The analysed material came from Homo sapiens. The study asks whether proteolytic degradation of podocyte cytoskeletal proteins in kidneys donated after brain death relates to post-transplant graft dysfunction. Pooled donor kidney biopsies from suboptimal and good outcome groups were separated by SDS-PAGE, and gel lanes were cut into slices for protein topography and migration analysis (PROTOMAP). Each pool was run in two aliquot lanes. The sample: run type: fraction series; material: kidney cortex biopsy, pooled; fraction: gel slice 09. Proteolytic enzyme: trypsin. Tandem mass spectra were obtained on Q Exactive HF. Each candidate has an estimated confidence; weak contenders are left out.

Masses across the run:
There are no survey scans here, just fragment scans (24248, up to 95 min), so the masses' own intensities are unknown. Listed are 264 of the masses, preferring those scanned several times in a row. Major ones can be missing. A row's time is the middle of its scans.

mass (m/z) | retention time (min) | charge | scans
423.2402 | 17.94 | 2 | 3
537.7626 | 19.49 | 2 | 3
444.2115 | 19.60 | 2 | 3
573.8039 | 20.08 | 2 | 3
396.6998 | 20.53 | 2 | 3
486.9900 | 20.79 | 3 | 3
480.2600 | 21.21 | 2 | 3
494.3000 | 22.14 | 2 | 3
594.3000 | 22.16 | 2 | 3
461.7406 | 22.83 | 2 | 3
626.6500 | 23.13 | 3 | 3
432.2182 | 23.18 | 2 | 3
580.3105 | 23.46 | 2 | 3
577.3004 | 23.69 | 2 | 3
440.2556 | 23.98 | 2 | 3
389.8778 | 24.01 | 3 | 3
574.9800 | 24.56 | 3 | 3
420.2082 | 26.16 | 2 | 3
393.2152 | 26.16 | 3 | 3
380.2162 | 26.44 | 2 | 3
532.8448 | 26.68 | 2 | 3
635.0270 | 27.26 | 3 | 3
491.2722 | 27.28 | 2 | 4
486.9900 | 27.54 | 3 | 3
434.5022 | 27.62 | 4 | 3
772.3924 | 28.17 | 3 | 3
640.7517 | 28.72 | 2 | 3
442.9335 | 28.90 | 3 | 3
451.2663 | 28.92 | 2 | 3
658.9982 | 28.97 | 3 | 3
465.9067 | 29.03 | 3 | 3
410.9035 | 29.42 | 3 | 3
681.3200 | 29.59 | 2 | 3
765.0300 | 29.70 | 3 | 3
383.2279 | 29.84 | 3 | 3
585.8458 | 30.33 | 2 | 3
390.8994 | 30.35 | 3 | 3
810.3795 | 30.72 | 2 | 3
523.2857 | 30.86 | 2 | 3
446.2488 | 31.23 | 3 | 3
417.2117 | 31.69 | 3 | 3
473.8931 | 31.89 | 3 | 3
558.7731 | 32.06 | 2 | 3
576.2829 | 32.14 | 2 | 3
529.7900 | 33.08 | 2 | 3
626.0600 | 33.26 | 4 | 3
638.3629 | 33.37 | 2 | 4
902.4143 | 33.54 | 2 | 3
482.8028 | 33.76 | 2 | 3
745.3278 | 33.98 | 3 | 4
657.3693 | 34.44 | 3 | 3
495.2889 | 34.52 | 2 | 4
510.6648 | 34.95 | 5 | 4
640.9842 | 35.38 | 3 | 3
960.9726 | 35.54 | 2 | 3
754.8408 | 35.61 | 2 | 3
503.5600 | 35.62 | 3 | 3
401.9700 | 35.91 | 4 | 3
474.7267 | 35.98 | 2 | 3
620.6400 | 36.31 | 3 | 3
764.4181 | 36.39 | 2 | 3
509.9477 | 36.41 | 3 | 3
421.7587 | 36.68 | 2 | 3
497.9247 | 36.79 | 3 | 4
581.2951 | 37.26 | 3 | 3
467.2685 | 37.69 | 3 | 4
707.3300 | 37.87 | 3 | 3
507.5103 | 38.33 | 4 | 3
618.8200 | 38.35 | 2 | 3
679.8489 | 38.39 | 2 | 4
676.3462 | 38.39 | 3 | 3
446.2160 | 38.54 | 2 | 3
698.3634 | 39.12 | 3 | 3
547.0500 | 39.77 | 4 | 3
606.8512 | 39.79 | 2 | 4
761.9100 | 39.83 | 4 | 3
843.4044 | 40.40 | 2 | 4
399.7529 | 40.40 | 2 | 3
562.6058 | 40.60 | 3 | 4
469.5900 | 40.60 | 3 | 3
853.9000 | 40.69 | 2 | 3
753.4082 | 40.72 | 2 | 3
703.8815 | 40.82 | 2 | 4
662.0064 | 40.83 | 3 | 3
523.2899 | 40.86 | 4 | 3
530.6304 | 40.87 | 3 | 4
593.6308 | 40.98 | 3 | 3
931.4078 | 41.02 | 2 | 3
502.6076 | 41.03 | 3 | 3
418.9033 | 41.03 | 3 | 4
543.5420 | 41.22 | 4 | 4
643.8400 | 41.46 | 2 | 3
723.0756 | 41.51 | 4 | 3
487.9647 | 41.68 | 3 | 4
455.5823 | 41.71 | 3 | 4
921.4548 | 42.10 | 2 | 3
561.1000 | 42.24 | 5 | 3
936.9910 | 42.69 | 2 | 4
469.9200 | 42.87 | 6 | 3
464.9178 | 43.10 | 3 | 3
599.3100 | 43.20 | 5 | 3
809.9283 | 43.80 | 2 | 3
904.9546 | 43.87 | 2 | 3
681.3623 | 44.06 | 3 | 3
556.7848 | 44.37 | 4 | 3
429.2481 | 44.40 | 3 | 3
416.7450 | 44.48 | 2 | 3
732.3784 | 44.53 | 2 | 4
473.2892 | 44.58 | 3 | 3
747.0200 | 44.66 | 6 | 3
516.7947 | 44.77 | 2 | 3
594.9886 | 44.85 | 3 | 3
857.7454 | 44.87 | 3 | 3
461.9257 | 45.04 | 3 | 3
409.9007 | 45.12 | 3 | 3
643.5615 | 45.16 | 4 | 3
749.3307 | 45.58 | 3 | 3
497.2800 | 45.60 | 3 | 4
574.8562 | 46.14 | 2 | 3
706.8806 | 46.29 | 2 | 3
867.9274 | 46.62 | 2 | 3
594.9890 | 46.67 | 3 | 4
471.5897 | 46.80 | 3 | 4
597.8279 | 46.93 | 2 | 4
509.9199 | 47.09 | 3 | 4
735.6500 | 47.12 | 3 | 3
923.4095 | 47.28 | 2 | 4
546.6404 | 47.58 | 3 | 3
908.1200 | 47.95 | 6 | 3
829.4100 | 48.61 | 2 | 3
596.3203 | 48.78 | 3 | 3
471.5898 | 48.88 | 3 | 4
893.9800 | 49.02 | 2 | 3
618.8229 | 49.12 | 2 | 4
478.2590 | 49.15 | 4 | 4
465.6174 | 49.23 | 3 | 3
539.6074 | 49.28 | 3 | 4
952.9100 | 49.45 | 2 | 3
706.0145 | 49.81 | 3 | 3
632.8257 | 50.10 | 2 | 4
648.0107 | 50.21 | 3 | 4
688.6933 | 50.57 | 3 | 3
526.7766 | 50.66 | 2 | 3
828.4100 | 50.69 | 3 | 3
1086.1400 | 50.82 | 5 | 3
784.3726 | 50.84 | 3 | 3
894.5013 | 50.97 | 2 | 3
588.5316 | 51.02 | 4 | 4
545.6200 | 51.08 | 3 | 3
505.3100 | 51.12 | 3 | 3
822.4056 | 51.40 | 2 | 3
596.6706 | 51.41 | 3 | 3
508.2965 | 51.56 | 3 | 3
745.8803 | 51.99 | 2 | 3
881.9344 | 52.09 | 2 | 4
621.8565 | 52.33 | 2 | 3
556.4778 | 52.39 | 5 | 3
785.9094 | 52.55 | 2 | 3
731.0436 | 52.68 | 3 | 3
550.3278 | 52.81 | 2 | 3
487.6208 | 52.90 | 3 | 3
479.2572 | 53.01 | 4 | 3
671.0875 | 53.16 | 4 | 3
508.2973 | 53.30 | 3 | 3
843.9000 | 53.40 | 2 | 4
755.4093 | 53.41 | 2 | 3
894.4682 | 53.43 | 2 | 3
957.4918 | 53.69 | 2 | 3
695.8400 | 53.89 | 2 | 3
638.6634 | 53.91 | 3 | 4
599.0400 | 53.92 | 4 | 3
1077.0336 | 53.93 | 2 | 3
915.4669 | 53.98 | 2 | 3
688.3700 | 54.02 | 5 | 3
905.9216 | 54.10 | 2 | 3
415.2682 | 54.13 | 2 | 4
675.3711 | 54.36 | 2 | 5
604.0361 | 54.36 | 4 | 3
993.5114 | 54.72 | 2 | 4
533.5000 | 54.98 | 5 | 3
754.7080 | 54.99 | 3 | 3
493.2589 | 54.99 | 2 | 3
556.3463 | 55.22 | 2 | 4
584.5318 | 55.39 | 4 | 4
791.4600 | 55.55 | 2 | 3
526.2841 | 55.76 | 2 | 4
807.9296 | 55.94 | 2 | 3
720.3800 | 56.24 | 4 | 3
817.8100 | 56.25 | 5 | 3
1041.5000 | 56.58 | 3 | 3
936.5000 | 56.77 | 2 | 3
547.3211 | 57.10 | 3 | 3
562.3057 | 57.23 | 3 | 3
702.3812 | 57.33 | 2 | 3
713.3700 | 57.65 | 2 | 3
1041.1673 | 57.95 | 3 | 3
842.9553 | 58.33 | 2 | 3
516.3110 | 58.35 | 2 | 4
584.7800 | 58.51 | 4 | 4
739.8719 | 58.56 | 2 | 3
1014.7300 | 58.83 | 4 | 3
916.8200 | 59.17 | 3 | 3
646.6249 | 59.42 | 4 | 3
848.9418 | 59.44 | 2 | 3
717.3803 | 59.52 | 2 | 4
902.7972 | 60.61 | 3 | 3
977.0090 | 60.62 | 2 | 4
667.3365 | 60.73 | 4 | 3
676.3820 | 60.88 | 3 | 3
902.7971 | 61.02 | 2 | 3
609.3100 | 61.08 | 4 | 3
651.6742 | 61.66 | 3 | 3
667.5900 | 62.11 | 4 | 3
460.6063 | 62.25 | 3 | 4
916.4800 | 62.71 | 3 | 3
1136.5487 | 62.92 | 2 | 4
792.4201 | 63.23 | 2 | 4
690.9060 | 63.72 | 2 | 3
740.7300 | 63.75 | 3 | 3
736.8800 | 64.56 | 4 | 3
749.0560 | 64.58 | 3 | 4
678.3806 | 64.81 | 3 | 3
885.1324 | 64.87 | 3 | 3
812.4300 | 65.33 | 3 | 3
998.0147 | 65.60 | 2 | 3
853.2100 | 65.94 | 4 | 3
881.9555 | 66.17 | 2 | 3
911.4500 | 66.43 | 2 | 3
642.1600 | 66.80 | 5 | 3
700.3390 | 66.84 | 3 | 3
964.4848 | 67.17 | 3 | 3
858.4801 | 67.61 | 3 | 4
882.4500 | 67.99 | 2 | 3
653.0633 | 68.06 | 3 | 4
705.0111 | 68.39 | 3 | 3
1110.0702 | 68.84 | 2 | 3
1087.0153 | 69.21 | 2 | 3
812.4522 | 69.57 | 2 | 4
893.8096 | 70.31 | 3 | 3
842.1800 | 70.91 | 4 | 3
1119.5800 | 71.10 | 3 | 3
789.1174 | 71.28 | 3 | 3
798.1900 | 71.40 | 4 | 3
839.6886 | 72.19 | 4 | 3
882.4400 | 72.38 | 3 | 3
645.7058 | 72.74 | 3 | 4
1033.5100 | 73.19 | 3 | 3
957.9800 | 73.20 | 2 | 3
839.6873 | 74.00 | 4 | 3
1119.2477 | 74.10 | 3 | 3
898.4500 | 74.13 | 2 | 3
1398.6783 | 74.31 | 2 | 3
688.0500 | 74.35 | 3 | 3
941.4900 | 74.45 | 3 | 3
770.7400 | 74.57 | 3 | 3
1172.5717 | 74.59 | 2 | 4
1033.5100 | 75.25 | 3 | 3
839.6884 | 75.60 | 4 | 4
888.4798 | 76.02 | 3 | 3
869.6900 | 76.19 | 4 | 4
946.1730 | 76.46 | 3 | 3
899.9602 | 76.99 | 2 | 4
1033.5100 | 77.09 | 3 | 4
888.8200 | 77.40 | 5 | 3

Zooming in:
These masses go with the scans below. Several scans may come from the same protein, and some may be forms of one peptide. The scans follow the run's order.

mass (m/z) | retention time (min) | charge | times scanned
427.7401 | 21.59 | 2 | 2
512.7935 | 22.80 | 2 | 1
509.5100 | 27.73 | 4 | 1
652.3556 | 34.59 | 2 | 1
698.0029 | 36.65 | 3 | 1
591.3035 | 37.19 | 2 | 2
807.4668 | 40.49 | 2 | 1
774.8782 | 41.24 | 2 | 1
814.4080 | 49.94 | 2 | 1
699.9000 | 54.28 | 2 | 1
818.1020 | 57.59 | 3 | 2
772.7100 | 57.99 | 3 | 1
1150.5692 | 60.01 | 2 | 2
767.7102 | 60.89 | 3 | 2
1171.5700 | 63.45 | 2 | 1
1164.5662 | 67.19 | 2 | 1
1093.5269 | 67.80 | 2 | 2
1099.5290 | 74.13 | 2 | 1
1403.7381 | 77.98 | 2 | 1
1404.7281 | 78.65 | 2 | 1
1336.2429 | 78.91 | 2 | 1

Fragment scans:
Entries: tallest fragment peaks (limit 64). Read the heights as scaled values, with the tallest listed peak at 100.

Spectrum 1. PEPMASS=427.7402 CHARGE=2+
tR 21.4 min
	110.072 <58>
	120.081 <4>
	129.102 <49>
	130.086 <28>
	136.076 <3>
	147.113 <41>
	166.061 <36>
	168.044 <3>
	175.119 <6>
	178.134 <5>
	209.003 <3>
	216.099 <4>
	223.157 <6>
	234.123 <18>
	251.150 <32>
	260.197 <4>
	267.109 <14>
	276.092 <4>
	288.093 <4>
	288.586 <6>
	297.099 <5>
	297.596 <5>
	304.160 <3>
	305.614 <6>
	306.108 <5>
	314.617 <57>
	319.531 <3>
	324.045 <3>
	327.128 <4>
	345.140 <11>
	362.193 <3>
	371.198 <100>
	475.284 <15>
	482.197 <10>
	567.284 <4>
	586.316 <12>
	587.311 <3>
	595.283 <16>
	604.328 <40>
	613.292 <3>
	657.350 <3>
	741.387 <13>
Hits: {"IHETNLK": "firm, 98%"}
Fragment assignments: 110.072 [immonium H], 129.102 [y1-18], 130.086 [y1-17], 147.113 [y1], 216.099 [internal-TN], 223.157 [a2], 251.150 [b2], 260.197 [y2], 267.109 [internal-HE], 327.128 [internal-ETN-18], 345.140 [internal-ETN], 362.193 [y6-18^2], 371.198 [y6^2], 475.284 [y4], 482.197 [internal-HETN], 567.284 [a5], 586.316 [y5-18], 595.283 [b5], 604.328 [y5], 741.387 [y6]

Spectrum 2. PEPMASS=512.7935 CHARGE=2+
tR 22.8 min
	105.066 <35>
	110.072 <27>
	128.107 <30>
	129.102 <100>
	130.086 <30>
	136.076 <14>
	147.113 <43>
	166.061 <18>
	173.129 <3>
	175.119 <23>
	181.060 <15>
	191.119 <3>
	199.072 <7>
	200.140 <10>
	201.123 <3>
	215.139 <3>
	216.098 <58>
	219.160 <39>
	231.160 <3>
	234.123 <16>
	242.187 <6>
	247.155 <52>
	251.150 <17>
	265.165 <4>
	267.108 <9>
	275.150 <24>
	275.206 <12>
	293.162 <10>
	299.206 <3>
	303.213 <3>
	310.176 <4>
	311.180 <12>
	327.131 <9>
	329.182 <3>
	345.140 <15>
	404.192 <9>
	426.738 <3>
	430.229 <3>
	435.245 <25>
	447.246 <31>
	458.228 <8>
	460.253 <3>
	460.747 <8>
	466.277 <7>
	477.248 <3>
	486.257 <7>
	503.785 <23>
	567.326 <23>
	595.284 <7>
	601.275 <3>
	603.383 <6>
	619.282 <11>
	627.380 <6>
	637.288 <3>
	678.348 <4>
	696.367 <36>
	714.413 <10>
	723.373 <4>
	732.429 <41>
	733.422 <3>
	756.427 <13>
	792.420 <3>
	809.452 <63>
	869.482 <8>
Hits: {"(+42.01)-IHETNLKK": "good, 85%"}
Fragment assignments: 110.072 [immonium H], 128.107 [a1], 129.102 [y1-18], 130.086 [y1-17], 147.113 [y1], 265.165 [a2], 275.150 [b2-18], 275.206 [y2], 293.162 [b2], 327.131 [internal-ETN-18], 329.182 [internal-TNL], 345.140 [internal-ETN], 404.192 [b3-18], 426.738 [y7-17^2], 435.245 [y7^2], 458.228 [internal-ETNL], 503.785 [prec-18^2], 603.383 [y5], 619.282 [b5-18], 637.288 [b5], 714.413 [y6-18], 732.429 [y6], 869.482 [y7]

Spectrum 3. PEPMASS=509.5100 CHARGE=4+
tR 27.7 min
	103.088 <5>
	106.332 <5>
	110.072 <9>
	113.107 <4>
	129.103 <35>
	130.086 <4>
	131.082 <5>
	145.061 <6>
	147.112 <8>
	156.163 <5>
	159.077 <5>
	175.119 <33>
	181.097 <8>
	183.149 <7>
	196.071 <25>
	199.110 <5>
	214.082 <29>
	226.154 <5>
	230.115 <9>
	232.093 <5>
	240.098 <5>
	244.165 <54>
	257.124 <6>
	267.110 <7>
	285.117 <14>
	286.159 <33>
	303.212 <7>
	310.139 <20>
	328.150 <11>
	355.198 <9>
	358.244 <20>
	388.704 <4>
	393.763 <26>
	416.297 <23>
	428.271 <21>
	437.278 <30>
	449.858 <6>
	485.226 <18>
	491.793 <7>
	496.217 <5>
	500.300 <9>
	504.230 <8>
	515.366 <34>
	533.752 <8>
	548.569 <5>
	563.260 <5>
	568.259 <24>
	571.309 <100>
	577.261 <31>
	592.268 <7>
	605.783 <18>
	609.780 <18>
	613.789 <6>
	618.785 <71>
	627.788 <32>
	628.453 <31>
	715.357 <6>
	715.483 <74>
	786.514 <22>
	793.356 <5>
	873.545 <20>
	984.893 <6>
Hits: {"TQHETTRDPSTPLPTEPK": "firm, 99%"}
Fragment assignments: 110.072 [immonium H], 129.103 [y1-18], 130.086 [y1-17], 147.112 [y1], 226.154 [y2-18], 230.115 [b2], 240.098 [b4-17^2], 244.165 [y2], 286.159 [y5^2], 310.139 [internal-PTE-18], 328.150 [internal-PTE], 355.198 [y3-18], 485.226 [b8^2], 496.217 [b4], 533.752 [b9^2], 568.259 [b10-18^2], 571.309 [y5], 577.261 [b10^2], 618.785 [b11-18^2], 627.788 [b11^2]

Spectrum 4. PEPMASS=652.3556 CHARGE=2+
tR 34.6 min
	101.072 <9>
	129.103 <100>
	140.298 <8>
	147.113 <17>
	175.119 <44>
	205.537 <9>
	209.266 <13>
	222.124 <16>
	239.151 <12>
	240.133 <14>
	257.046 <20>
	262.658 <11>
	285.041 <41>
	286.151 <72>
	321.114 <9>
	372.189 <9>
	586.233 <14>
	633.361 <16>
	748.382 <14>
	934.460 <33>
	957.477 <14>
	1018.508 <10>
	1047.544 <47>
Hits: {"KQLWDTANTVK": "firm, 99%"}
Fragment assignments: 129.103 [y1-18], 147.113 [y1], 239.151 [b2-18], 240.133 [b2-17], 633.361 [y6], 748.382 [y7], 934.460 [y8], 957.477 [b8], 1047.544 [y9]

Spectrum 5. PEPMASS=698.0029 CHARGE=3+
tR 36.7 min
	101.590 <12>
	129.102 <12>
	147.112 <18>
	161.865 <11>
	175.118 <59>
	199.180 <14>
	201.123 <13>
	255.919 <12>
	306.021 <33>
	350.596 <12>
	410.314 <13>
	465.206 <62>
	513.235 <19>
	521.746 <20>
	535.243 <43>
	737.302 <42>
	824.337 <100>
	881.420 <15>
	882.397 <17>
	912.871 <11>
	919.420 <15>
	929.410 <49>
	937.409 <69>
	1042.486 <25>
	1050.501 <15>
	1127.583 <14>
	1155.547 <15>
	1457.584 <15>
Hits: {"NSEGRQEQLLLSSDSASDR": "good, 90%"}
Fragment assignments: 175.118 [y1], 201.123 [internal-LS], 465.206 [b8^2], 513.235 [b9-17^2], 521.746 [b9^2], 535.243 [y5], 737.302 [y7], 824.337 [y8], 929.410 [b8], 937.409 [y9], 1042.486 [b9], 1050.501 [y10]

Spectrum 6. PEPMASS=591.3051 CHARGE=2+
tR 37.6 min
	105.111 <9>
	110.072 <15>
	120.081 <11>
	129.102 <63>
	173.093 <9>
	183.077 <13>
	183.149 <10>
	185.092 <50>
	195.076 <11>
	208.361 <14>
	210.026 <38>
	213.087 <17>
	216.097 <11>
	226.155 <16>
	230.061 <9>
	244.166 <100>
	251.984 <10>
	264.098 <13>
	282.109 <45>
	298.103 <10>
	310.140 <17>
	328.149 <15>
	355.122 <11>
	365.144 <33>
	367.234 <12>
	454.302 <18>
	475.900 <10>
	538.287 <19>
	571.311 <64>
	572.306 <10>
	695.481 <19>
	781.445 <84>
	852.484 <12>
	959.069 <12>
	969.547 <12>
Hits: {"DPSTPLPTEPK": "good, 90%"}
Fragment assignments: 129.102 [y1-18], 185.092 [a2], 195.076 [b2-18], 213.087 [b2], 226.155 [y2-18], 244.166 [y2], 282.109 [b3-18], 310.140 [internal-PTE-18], 328.149 [internal-PTE], 538.287 [internal-PLPTE], 571.311 [y5], 781.445 [y7]

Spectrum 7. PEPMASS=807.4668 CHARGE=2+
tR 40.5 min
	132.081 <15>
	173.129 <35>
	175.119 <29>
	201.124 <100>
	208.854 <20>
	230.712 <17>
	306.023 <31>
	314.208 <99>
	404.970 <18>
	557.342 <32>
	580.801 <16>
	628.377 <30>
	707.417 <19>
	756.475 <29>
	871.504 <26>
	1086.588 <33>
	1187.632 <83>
Hits: {"SILLTSQDKAPSVVR": "firm, 99%"}
Fragment assignments: 173.129 [a2], 175.119 [y1], 201.124 [b2], 314.208 [b3], 557.342 [y5], 628.377 [y6], 707.417 [y13^2], 756.475 [y7], 871.504 [y8], 1086.588 [y10], 1187.632 [y11]

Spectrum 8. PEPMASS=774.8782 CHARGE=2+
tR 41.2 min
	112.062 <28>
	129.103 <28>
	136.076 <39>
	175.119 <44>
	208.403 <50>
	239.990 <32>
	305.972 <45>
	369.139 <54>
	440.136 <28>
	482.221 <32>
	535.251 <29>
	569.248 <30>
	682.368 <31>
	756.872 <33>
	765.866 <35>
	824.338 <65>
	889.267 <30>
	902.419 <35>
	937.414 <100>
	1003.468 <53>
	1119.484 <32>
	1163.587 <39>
Relative to scan 5, this peptide measures about 543.25 Da lighter. The peaks in common include scan 5's y1, y5, y8 and y9.
Hits: {"QEQLLLSSDSASDR": "good, 90%"}
Fragment assignments: 175.119 [y1], 369.139 [b3-17], 482.221 [b4-17], 535.251 [y5], 765.866 [prec-18^2], 824.338 [y8], 937.414 [y9], 1163.587 [y11]

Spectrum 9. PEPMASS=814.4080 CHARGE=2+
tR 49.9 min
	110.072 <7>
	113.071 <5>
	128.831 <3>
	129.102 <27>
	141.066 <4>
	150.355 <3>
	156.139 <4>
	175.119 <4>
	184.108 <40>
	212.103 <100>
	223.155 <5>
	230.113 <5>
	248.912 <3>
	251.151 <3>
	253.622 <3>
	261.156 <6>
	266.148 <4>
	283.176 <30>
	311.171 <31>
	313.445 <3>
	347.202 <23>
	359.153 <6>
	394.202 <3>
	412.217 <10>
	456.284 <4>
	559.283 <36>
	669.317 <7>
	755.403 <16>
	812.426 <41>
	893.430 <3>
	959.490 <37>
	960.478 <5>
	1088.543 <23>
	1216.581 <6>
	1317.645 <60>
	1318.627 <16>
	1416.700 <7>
Hits: {"(+26.02)-NAVTQEFGPVPDTAR": "good, 85%"}
Fragment assignments: 113.071 [a1], 141.066 [b1], 175.119 [y1], 184.108 [a2], 212.103 [b2], 230.113 [internal-TQ], 283.176 [a3], 311.171 [b3], 347.202 [y3], 359.153 [internal-TQE], 394.202 [b4-18], 412.217 [b4], 559.283 [y5], 669.317 [b6], 755.403 [y7], 812.426 [y8], 959.490 [y9], 1088.543 [y10], 1216.581 [y11], 1317.645 [y12], 1416.700 [y13]

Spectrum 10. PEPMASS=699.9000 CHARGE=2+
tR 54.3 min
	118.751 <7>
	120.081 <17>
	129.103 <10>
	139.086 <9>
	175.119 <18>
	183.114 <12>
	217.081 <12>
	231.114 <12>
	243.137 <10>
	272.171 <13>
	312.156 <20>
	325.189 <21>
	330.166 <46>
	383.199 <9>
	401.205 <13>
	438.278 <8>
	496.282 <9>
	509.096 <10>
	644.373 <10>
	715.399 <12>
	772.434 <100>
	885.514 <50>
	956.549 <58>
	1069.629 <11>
Hits: {"LSELALGAASLTPR": "firm, 99%"}
Fragment assignments: 175.119 [y1], 183.114 [b2-18], 217.081 [internal-SE], 272.171 [y2], 312.156 [b3-18], 330.166 [b3], 401.205 [internal-SELA], 496.282 [b5-18], 644.373 [y6], 715.399 [y7], 772.434 [y8], 885.514 [y9], 956.549 [y10], 1069.629 [y11]

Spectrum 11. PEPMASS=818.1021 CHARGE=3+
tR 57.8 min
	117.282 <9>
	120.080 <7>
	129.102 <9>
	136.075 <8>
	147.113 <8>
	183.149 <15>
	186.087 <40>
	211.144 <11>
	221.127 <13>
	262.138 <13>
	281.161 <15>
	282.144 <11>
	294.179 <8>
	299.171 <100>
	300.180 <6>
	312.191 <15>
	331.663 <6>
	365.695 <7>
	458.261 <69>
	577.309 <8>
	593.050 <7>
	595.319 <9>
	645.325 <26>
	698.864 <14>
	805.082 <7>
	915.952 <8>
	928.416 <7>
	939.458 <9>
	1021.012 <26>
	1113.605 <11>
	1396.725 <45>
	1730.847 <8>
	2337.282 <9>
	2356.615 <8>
Hits: {"QGLLPLTFADPADYNKIHPVDK": "good, 90%"}
Fragment assignments: 120.080 [immonium F], 129.102 [y1-18], 136.075 [immonium Y], 147.113 [y1], 183.149 [internal-LP-28], 186.087 [b2], 211.144 [internal-LP], 262.138 [y2], 281.161 [b3-18], 282.144 [b3-17], 294.179 [internal-PLT-18], 299.171 [b3], 312.191 [internal-PLT], 458.261 [y4], 577.309 [y5-18], 595.319 [y5], 645.325 [internal-PLTFAD], 698.864 [y12^2], 915.952 [y16^2], 1113.605 [y9], 1396.725 [y12]

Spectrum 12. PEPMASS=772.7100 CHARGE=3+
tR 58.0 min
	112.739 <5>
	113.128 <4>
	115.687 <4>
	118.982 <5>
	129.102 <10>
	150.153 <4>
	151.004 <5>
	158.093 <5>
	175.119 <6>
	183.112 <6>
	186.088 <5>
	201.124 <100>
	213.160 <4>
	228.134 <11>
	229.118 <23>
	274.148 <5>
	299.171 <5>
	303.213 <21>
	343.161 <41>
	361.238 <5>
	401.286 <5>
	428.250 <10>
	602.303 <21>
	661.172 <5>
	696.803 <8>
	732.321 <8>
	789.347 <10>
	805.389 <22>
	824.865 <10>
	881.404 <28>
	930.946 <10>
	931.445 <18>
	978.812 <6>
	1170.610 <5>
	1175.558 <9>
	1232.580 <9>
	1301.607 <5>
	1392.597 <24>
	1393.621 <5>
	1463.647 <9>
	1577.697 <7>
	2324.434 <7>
Hits: {"DLGGIVLANAC(+57.02)GPC(+57.02)IGQW(+15.99)DRK": "fair, 70%"}
Fragment assignments: 129.102 [y1-18], 158.093 [internal-AN-28], 186.088 [internal-AN], 201.124 [a2], 213.160 [internal-IV], 228.134 [internal-LGG], 229.118 [b2], 299.171 [internal-LAN], 303.213 [y2], 343.161 [b4], 602.303 [y4-18], 696.803 [y11^2], 732.321 [y12^2], 789.347 [y13^2], 805.389 [y6], 824.865 [y14^2], 881.404 [y15^2], 930.946 [y16^2], 931.445 [y16^2+i], 1175.558 [y9], 1232.580 [y10], 1392.597 [y11], 1463.647 [y12], 1577.697 [y13]

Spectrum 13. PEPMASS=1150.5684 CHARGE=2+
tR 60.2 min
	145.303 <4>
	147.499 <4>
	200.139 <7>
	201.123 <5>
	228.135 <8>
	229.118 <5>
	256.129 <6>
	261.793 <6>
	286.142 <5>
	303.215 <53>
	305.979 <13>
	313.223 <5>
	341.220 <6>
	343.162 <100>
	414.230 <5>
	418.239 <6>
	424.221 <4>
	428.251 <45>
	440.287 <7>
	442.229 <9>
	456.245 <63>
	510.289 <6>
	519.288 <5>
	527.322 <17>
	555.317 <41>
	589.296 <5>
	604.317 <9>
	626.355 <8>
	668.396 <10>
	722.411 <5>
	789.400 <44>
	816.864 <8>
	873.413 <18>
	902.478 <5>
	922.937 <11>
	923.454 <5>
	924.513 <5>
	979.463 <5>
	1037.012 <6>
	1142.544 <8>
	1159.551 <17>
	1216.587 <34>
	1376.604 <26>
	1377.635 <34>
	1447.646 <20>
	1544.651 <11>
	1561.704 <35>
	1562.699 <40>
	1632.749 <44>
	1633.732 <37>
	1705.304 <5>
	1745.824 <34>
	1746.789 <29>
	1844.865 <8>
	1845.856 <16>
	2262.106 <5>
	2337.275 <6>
Hits: {"DLGGIVLANAC(+57.02)GPC(+57.02)IGQWDRK": "firm, 99%"}
Fragment assignments: 201.123 [a2], 228.135 [internal-LGG], 229.118 [b2], 286.142 [b3], 303.215 [y2], 341.220 [internal-LGGI], 343.162 [b4], 418.239 [y3], 428.251 [a5], 456.245 [b5], 555.317 [b6], 604.317 [y4], 668.396 [b7], 789.400 [y6], 816.864 [y14^2], 873.413 [y15^2], 902.478 [y7], 922.937 [y16^2], 924.513 [b10], 1142.544 [y9-17], 1159.551 [y9], 1216.587 [y10], 1376.604 [y11], 1447.646 [y12], 1544.651 [y13-17], 1561.704 [y13], 1562.699 [y13+i], 1632.749 [y14], 1745.824 [y15], 1844.865 [y16], 1845.856 [y16+i]

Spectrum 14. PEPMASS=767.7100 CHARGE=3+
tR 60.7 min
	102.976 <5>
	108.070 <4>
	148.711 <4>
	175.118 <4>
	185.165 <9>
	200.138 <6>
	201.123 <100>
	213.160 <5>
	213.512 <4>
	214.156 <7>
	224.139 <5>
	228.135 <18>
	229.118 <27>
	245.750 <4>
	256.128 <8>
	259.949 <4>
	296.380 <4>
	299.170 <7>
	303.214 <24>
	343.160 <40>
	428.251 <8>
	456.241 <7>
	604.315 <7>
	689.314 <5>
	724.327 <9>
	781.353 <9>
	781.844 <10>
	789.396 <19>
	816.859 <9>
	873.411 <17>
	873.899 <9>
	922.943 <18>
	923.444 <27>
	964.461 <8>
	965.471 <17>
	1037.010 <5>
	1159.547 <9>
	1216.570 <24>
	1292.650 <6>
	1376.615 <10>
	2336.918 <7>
Hits: {"DLGGIVLANAC(+57.02)GPC(+57.02)IGQWDRK as its M+1 isotope": "fair, 70%", "DLGGIVLAN(+0.98)AC(+57.02)GPC(+57.02)IGQWDRK": "speculative, 15%"}
Either deamidation, or the instrument picked a heavier isotope.
Fragment assignments, taking the likeliest candidate: 185.165 [internal-IV-28], 201.123 [a2], 213.160 [internal-IV], 228.135 [internal-LGG], 229.118 [b2], 299.170 [internal-LAN], 303.214 [y2], 343.160 [b4], 428.251 [a5], 456.241 [b5], 604.315 [y4], 724.327 [y12^2], 781.353 [y13^2], 789.396 [y6], 816.859 [y14^2], 873.411 [y15^2], 922.943 [y16^2], 923.444 [y16^2+i], 1159.547 [y9], 1216.570 [y10], 1376.615 [y11]

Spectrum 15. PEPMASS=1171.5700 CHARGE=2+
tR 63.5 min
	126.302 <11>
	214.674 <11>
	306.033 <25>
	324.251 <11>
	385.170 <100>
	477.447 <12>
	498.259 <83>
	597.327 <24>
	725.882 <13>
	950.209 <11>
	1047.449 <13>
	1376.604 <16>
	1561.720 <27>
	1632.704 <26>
Hits: {"(+42.01)-DLGGIVLANAC(+57.02)GPC(+57.02)IGQWDRK": "tentative, 40%"}
Fragment assignments: 385.170 [b4], 498.259 [b5], 597.327 [b6], 1376.604 [y11], 1561.720 [y13], 1632.704 [y14]

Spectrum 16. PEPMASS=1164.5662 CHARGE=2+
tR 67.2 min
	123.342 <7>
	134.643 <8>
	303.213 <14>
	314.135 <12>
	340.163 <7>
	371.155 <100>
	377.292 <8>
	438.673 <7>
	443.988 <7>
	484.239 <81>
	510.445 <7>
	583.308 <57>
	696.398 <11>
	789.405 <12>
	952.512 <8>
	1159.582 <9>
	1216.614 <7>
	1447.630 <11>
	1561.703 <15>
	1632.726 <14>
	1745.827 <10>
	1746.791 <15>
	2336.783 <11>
Relative to scan 13, the neutral mass is about 28.00 Da heavier. Shared peaks include that scan's y2, y6, y12, y13, y14 and y15. Shifted by that mass: scan 13's b3 to 314.135, b4 to 371.155, b5 to 484.239, b6 to 583.308, b7 to 696.398.
Hits: {"(+27.99)-DLGGIVLANAC(+57.02)GPC(+57.02)IGQWDRK": "good, 90%"}
Fragment assignments: 303.213 [y2], 314.135 [b3], 371.155 [b4], 484.239 [b5], 583.308 [b6], 696.398 [b7], 789.405 [y6], 952.512 [b10], 1159.582 [y9], 1447.630 [y12], 1561.703 [y13], 1632.726 [y14], 1745.827 [y15]

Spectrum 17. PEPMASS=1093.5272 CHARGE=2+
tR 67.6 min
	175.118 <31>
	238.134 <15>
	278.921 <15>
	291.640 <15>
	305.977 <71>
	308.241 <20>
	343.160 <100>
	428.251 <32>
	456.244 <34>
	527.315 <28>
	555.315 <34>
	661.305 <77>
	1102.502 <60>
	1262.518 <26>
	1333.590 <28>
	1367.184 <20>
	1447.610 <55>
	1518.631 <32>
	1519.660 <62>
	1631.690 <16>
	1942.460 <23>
Against scan 13, the neutral mass is about 114.08 Da lighter. Shared peaks include scan 13's b4, b5 and b6. Shifted by that mass: that scan's y10 to 1102.502 (y9 here), y11 to 1262.518 (y10 here), y12 to 1333.590 (y11 here), y13 to 1447.610 (y12 here).
Hits: {"DLGGIVLANAC(+57.02)GPC(+71.04)IGQWDR": "fair, 70%"}
Fragment assignments: 175.118 [y1], 343.160 [b4], 428.251 [a5], 456.244 [b5], 527.315 [a6], 555.315 [b6], 661.305 [y5], 1102.502 [y9], 1262.518 [y10], 1333.590 [y11], 1447.610 [y12], 1518.631 [y13]

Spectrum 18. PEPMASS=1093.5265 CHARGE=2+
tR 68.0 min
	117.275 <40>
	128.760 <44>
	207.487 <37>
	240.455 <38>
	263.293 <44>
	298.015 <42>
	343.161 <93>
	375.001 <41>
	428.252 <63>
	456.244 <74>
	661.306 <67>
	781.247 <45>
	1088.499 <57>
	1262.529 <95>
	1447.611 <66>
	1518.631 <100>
Hits: {"DLGGIVLANAC(+71.04)GPC(+57.02)IGQWDR": "tentative, 40%"}
Fragment assignments: 343.161 [b4], 428.252 [a5], 456.244 [b5], 661.306 [y5], 1088.499 [y9], 1262.529 [y10], 1447.611 [y12], 1518.631 [y13]

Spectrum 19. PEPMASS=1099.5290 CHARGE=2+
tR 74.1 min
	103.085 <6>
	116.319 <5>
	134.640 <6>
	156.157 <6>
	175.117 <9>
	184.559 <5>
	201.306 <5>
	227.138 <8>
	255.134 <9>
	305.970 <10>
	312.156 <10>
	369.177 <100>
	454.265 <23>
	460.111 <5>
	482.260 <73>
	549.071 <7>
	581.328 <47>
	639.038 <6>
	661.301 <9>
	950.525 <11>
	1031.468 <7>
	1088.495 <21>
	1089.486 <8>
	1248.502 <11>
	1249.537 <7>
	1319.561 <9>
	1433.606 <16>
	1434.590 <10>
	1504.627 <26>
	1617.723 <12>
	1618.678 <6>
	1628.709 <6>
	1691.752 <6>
Hits: {"(+26.02)-DLGGIVLANAC(+57.02)GPC(+57.02)IGQWDR": "good, 90%"}
Fragment assignments: 175.117 [y1], 227.138 [a2], 255.134 [b2], 312.156 [b3], 369.177 [b4], 454.265 [a5], 482.260 [b5], 581.328 [b6], 661.301 [y5], 950.525 [b10], 1031.468 [y8], 1088.495 [y9], 1248.502 [y10], 1319.561 [y11], 1433.606 [y12], 1504.627 [y13], 1617.723 [y14]

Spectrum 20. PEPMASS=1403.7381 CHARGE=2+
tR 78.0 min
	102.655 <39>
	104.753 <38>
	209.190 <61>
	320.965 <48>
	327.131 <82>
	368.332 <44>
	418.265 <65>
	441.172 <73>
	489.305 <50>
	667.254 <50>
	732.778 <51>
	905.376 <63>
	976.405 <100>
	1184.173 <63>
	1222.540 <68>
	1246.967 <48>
Hits: {"(+26.02)-NDANPETHAFVTSPEIVTALAIAGTLK": "tentative, 40%"}
Fragment assignments: 327.131 [b3], 418.265 [y4], 441.172 [b4], 489.305 [y5], 905.376 [b8], 976.405 [b9], 1222.540 [b11]

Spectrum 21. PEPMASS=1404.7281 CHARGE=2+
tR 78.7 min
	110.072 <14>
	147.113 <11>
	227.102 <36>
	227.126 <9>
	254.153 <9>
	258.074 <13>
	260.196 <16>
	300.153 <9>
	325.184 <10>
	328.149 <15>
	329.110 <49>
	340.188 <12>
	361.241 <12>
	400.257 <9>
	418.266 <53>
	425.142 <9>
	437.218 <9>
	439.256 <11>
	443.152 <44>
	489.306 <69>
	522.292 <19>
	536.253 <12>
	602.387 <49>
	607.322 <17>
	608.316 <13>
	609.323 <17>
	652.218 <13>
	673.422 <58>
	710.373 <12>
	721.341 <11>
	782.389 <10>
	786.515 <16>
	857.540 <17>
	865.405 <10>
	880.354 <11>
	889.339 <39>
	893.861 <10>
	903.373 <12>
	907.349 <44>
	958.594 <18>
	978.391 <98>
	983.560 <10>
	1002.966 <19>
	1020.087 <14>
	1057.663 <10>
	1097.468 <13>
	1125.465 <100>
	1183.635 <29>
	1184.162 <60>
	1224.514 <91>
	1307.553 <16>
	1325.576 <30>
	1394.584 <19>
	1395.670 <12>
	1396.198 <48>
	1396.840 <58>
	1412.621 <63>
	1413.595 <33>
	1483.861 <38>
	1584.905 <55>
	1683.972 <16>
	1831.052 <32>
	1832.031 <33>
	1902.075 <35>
Hits: {"(+27.99)-NDANPETHAFVTSPEIVTALAIAGTLK": "good, 85%"}
Fragment assignments: 110.072 [immonium H], 147.113 [y1], 227.102 [internal-PE], 258.074 [b2], 260.196 [y2], 328.149 [internal-PET], 329.110 [b3], 340.188 [internal-PEI], 361.241 [y3], 400.257 [y4-18], 418.266 [y4], 425.142 [b4-18], 439.256 [internal-PEIV], 443.152 [b4], 489.306 [y5], 602.387 [y6], 652.218 [b6-17], 673.422 [y7], 786.515 [y8], 857.540 [y9], 889.339 [b8-18], 907.349 [b8], 958.594 [y10], 978.391 [b9], 1002.966 [b19-18^2], 1020.087 [y20^2], 1057.663 [y11], 1097.468 [a10], 1125.465 [b10], 1183.635 [y23^2], 1224.514 [b11], 1307.553 [b12-18], 1325.576 [b12], 1394.584 [b13-18], 1396.198 [prec-17^2], 1396.840 [y14], 1412.621 [b13], 1483.861 [y15], 1584.905 [y16], 1683.972 [y17], 1831.052 [y18], 1902.075 [y19]

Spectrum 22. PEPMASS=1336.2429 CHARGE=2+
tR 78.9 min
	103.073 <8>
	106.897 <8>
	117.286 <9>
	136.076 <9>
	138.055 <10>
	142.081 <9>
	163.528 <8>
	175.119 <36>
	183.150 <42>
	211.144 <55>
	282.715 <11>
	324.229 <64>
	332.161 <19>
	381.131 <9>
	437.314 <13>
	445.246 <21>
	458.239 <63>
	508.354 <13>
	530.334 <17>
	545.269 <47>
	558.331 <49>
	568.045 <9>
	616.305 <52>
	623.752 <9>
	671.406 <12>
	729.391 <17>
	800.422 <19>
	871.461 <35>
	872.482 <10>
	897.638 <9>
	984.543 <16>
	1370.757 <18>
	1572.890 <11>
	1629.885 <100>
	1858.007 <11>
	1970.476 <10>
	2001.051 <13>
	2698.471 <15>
Hits: {"AYPLLLGSNIGTTTTALLAALASPADR": "firm, 99%"}
Fragment assignments: 136.076 [immonium Y], 175.119 [y1], 183.150 [internal-PL-28], 211.144 [internal-PL], 324.229 [internal-PLL], 332.161 [b3], 437.314 [internal-PLLL], 445.246 [b4], 458.239 [y4], 530.334 [a5], 545.269 [y5], 558.331 [b5], 616.305 [y6], 671.406 [b6], 729.391 [y7], 800.422 [y8], 871.461 [y9], 984.543 [y10], 1370.757 [y14], 1572.890 [y16], 1629.885 [y17], 2001.051 [y21]

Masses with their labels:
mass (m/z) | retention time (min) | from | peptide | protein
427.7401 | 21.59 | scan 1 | IHETNLK | ACO2
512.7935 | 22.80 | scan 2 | (+42.01)-IHETNLKK | ACO2
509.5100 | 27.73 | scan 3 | TQHETTRDPSTPLPTEPK | SLC23A1
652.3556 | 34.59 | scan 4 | KQLWDTANTVK | GYS1
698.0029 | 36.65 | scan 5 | NSEGRQEQLLLSSDSASDR | ARHGEF16
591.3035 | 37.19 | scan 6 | DPSTPLPTEPK | SLC23A1
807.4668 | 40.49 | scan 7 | SILLTSQDKAPSVVR | RGL3
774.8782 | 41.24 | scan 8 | QEQLLLSSDSASDR | ARHGEF16
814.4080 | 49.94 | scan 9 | (+26.02)-NAVTQEFGPVPDTAR | ACO2
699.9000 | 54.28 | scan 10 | LSELALGAASLTPR | SLC34A3
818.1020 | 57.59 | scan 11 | QGLLPLTFADPADYNKIHPVDK | ACO2
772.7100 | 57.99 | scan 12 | DLGGIVLANAC(+57.02)GPC(+57.02)IGQW(+15.99)DRK (uncertain) | ACO2, if the peptide is right
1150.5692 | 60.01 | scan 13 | DLGGIVLANAC(+57.02)GPC(+57.02)IGQWDRK | ACO2
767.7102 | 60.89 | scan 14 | DLGGIVLANAC(+57.02)GPC(+57.02)IGQWDRK as its M+1 isotope (uncertain) | ACO2
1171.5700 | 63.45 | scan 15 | (+42.01)-DLGGIVLANAC(+57.02)GPC(+57.02)IGQWDRK (only a guess) | ACO2, if the peptide is right
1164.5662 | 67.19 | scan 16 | (+27.99)-DLGGIVLANAC(+57.02)GPC(+57.02)IGQWDRK | ACO2
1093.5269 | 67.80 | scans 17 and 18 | DLGGIVLANAC(+57.02)GPC(+71.04)IGQWDR (uncertain) | ACO2, if the peptide is right
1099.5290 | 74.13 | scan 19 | (+26.02)-DLGGIVLANAC(+57.02)GPC(+57.02)IGQWDR | ACO2
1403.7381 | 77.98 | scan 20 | (+26.02)-NDANPETHAFVTSPEIVTALAIAGTLK (only a guess) | ACO2, if the peptide is right
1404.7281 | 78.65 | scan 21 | (+27.99)-NDANPETHAFVTSPEIVTALAIAGTLK | ACO2
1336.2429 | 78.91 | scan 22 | AYPLLLGSNIGTTTTALLAALASPADR | SLC34A3

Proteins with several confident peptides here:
- Scans 1, 2, 9, 11, 13, 14, 16, 19 and 21: 7 peptides of Aconitate hydratase, mitochondrial (ACO2, Q99798). These scans cover residues 438-458, 480-506, 634-648 and 694-723 of its 780 residues. Scans 12, 15, 17, 18 and 20 may belong here too.
- Scans 3 and 6: 2 peptides of Solute carrier family 23 member 1 (SLC23A1, Q9UHI7). These scans cover residues 11-28 of its 598 residues.
- Scans 5 and 8: 2 peptides of Rho guanine nucleotide exchange factor 16 (ARHGEF16, Q5VV41). These scans cover residues 590-608 of its 709 residues.
- Scans 10 and 22: 2 peptides of Sodium-dependent phosphate transport protein 2C (SLC34A3, Q8N130). These scans cover residues 219-232 and 413-439 of its 599 residues.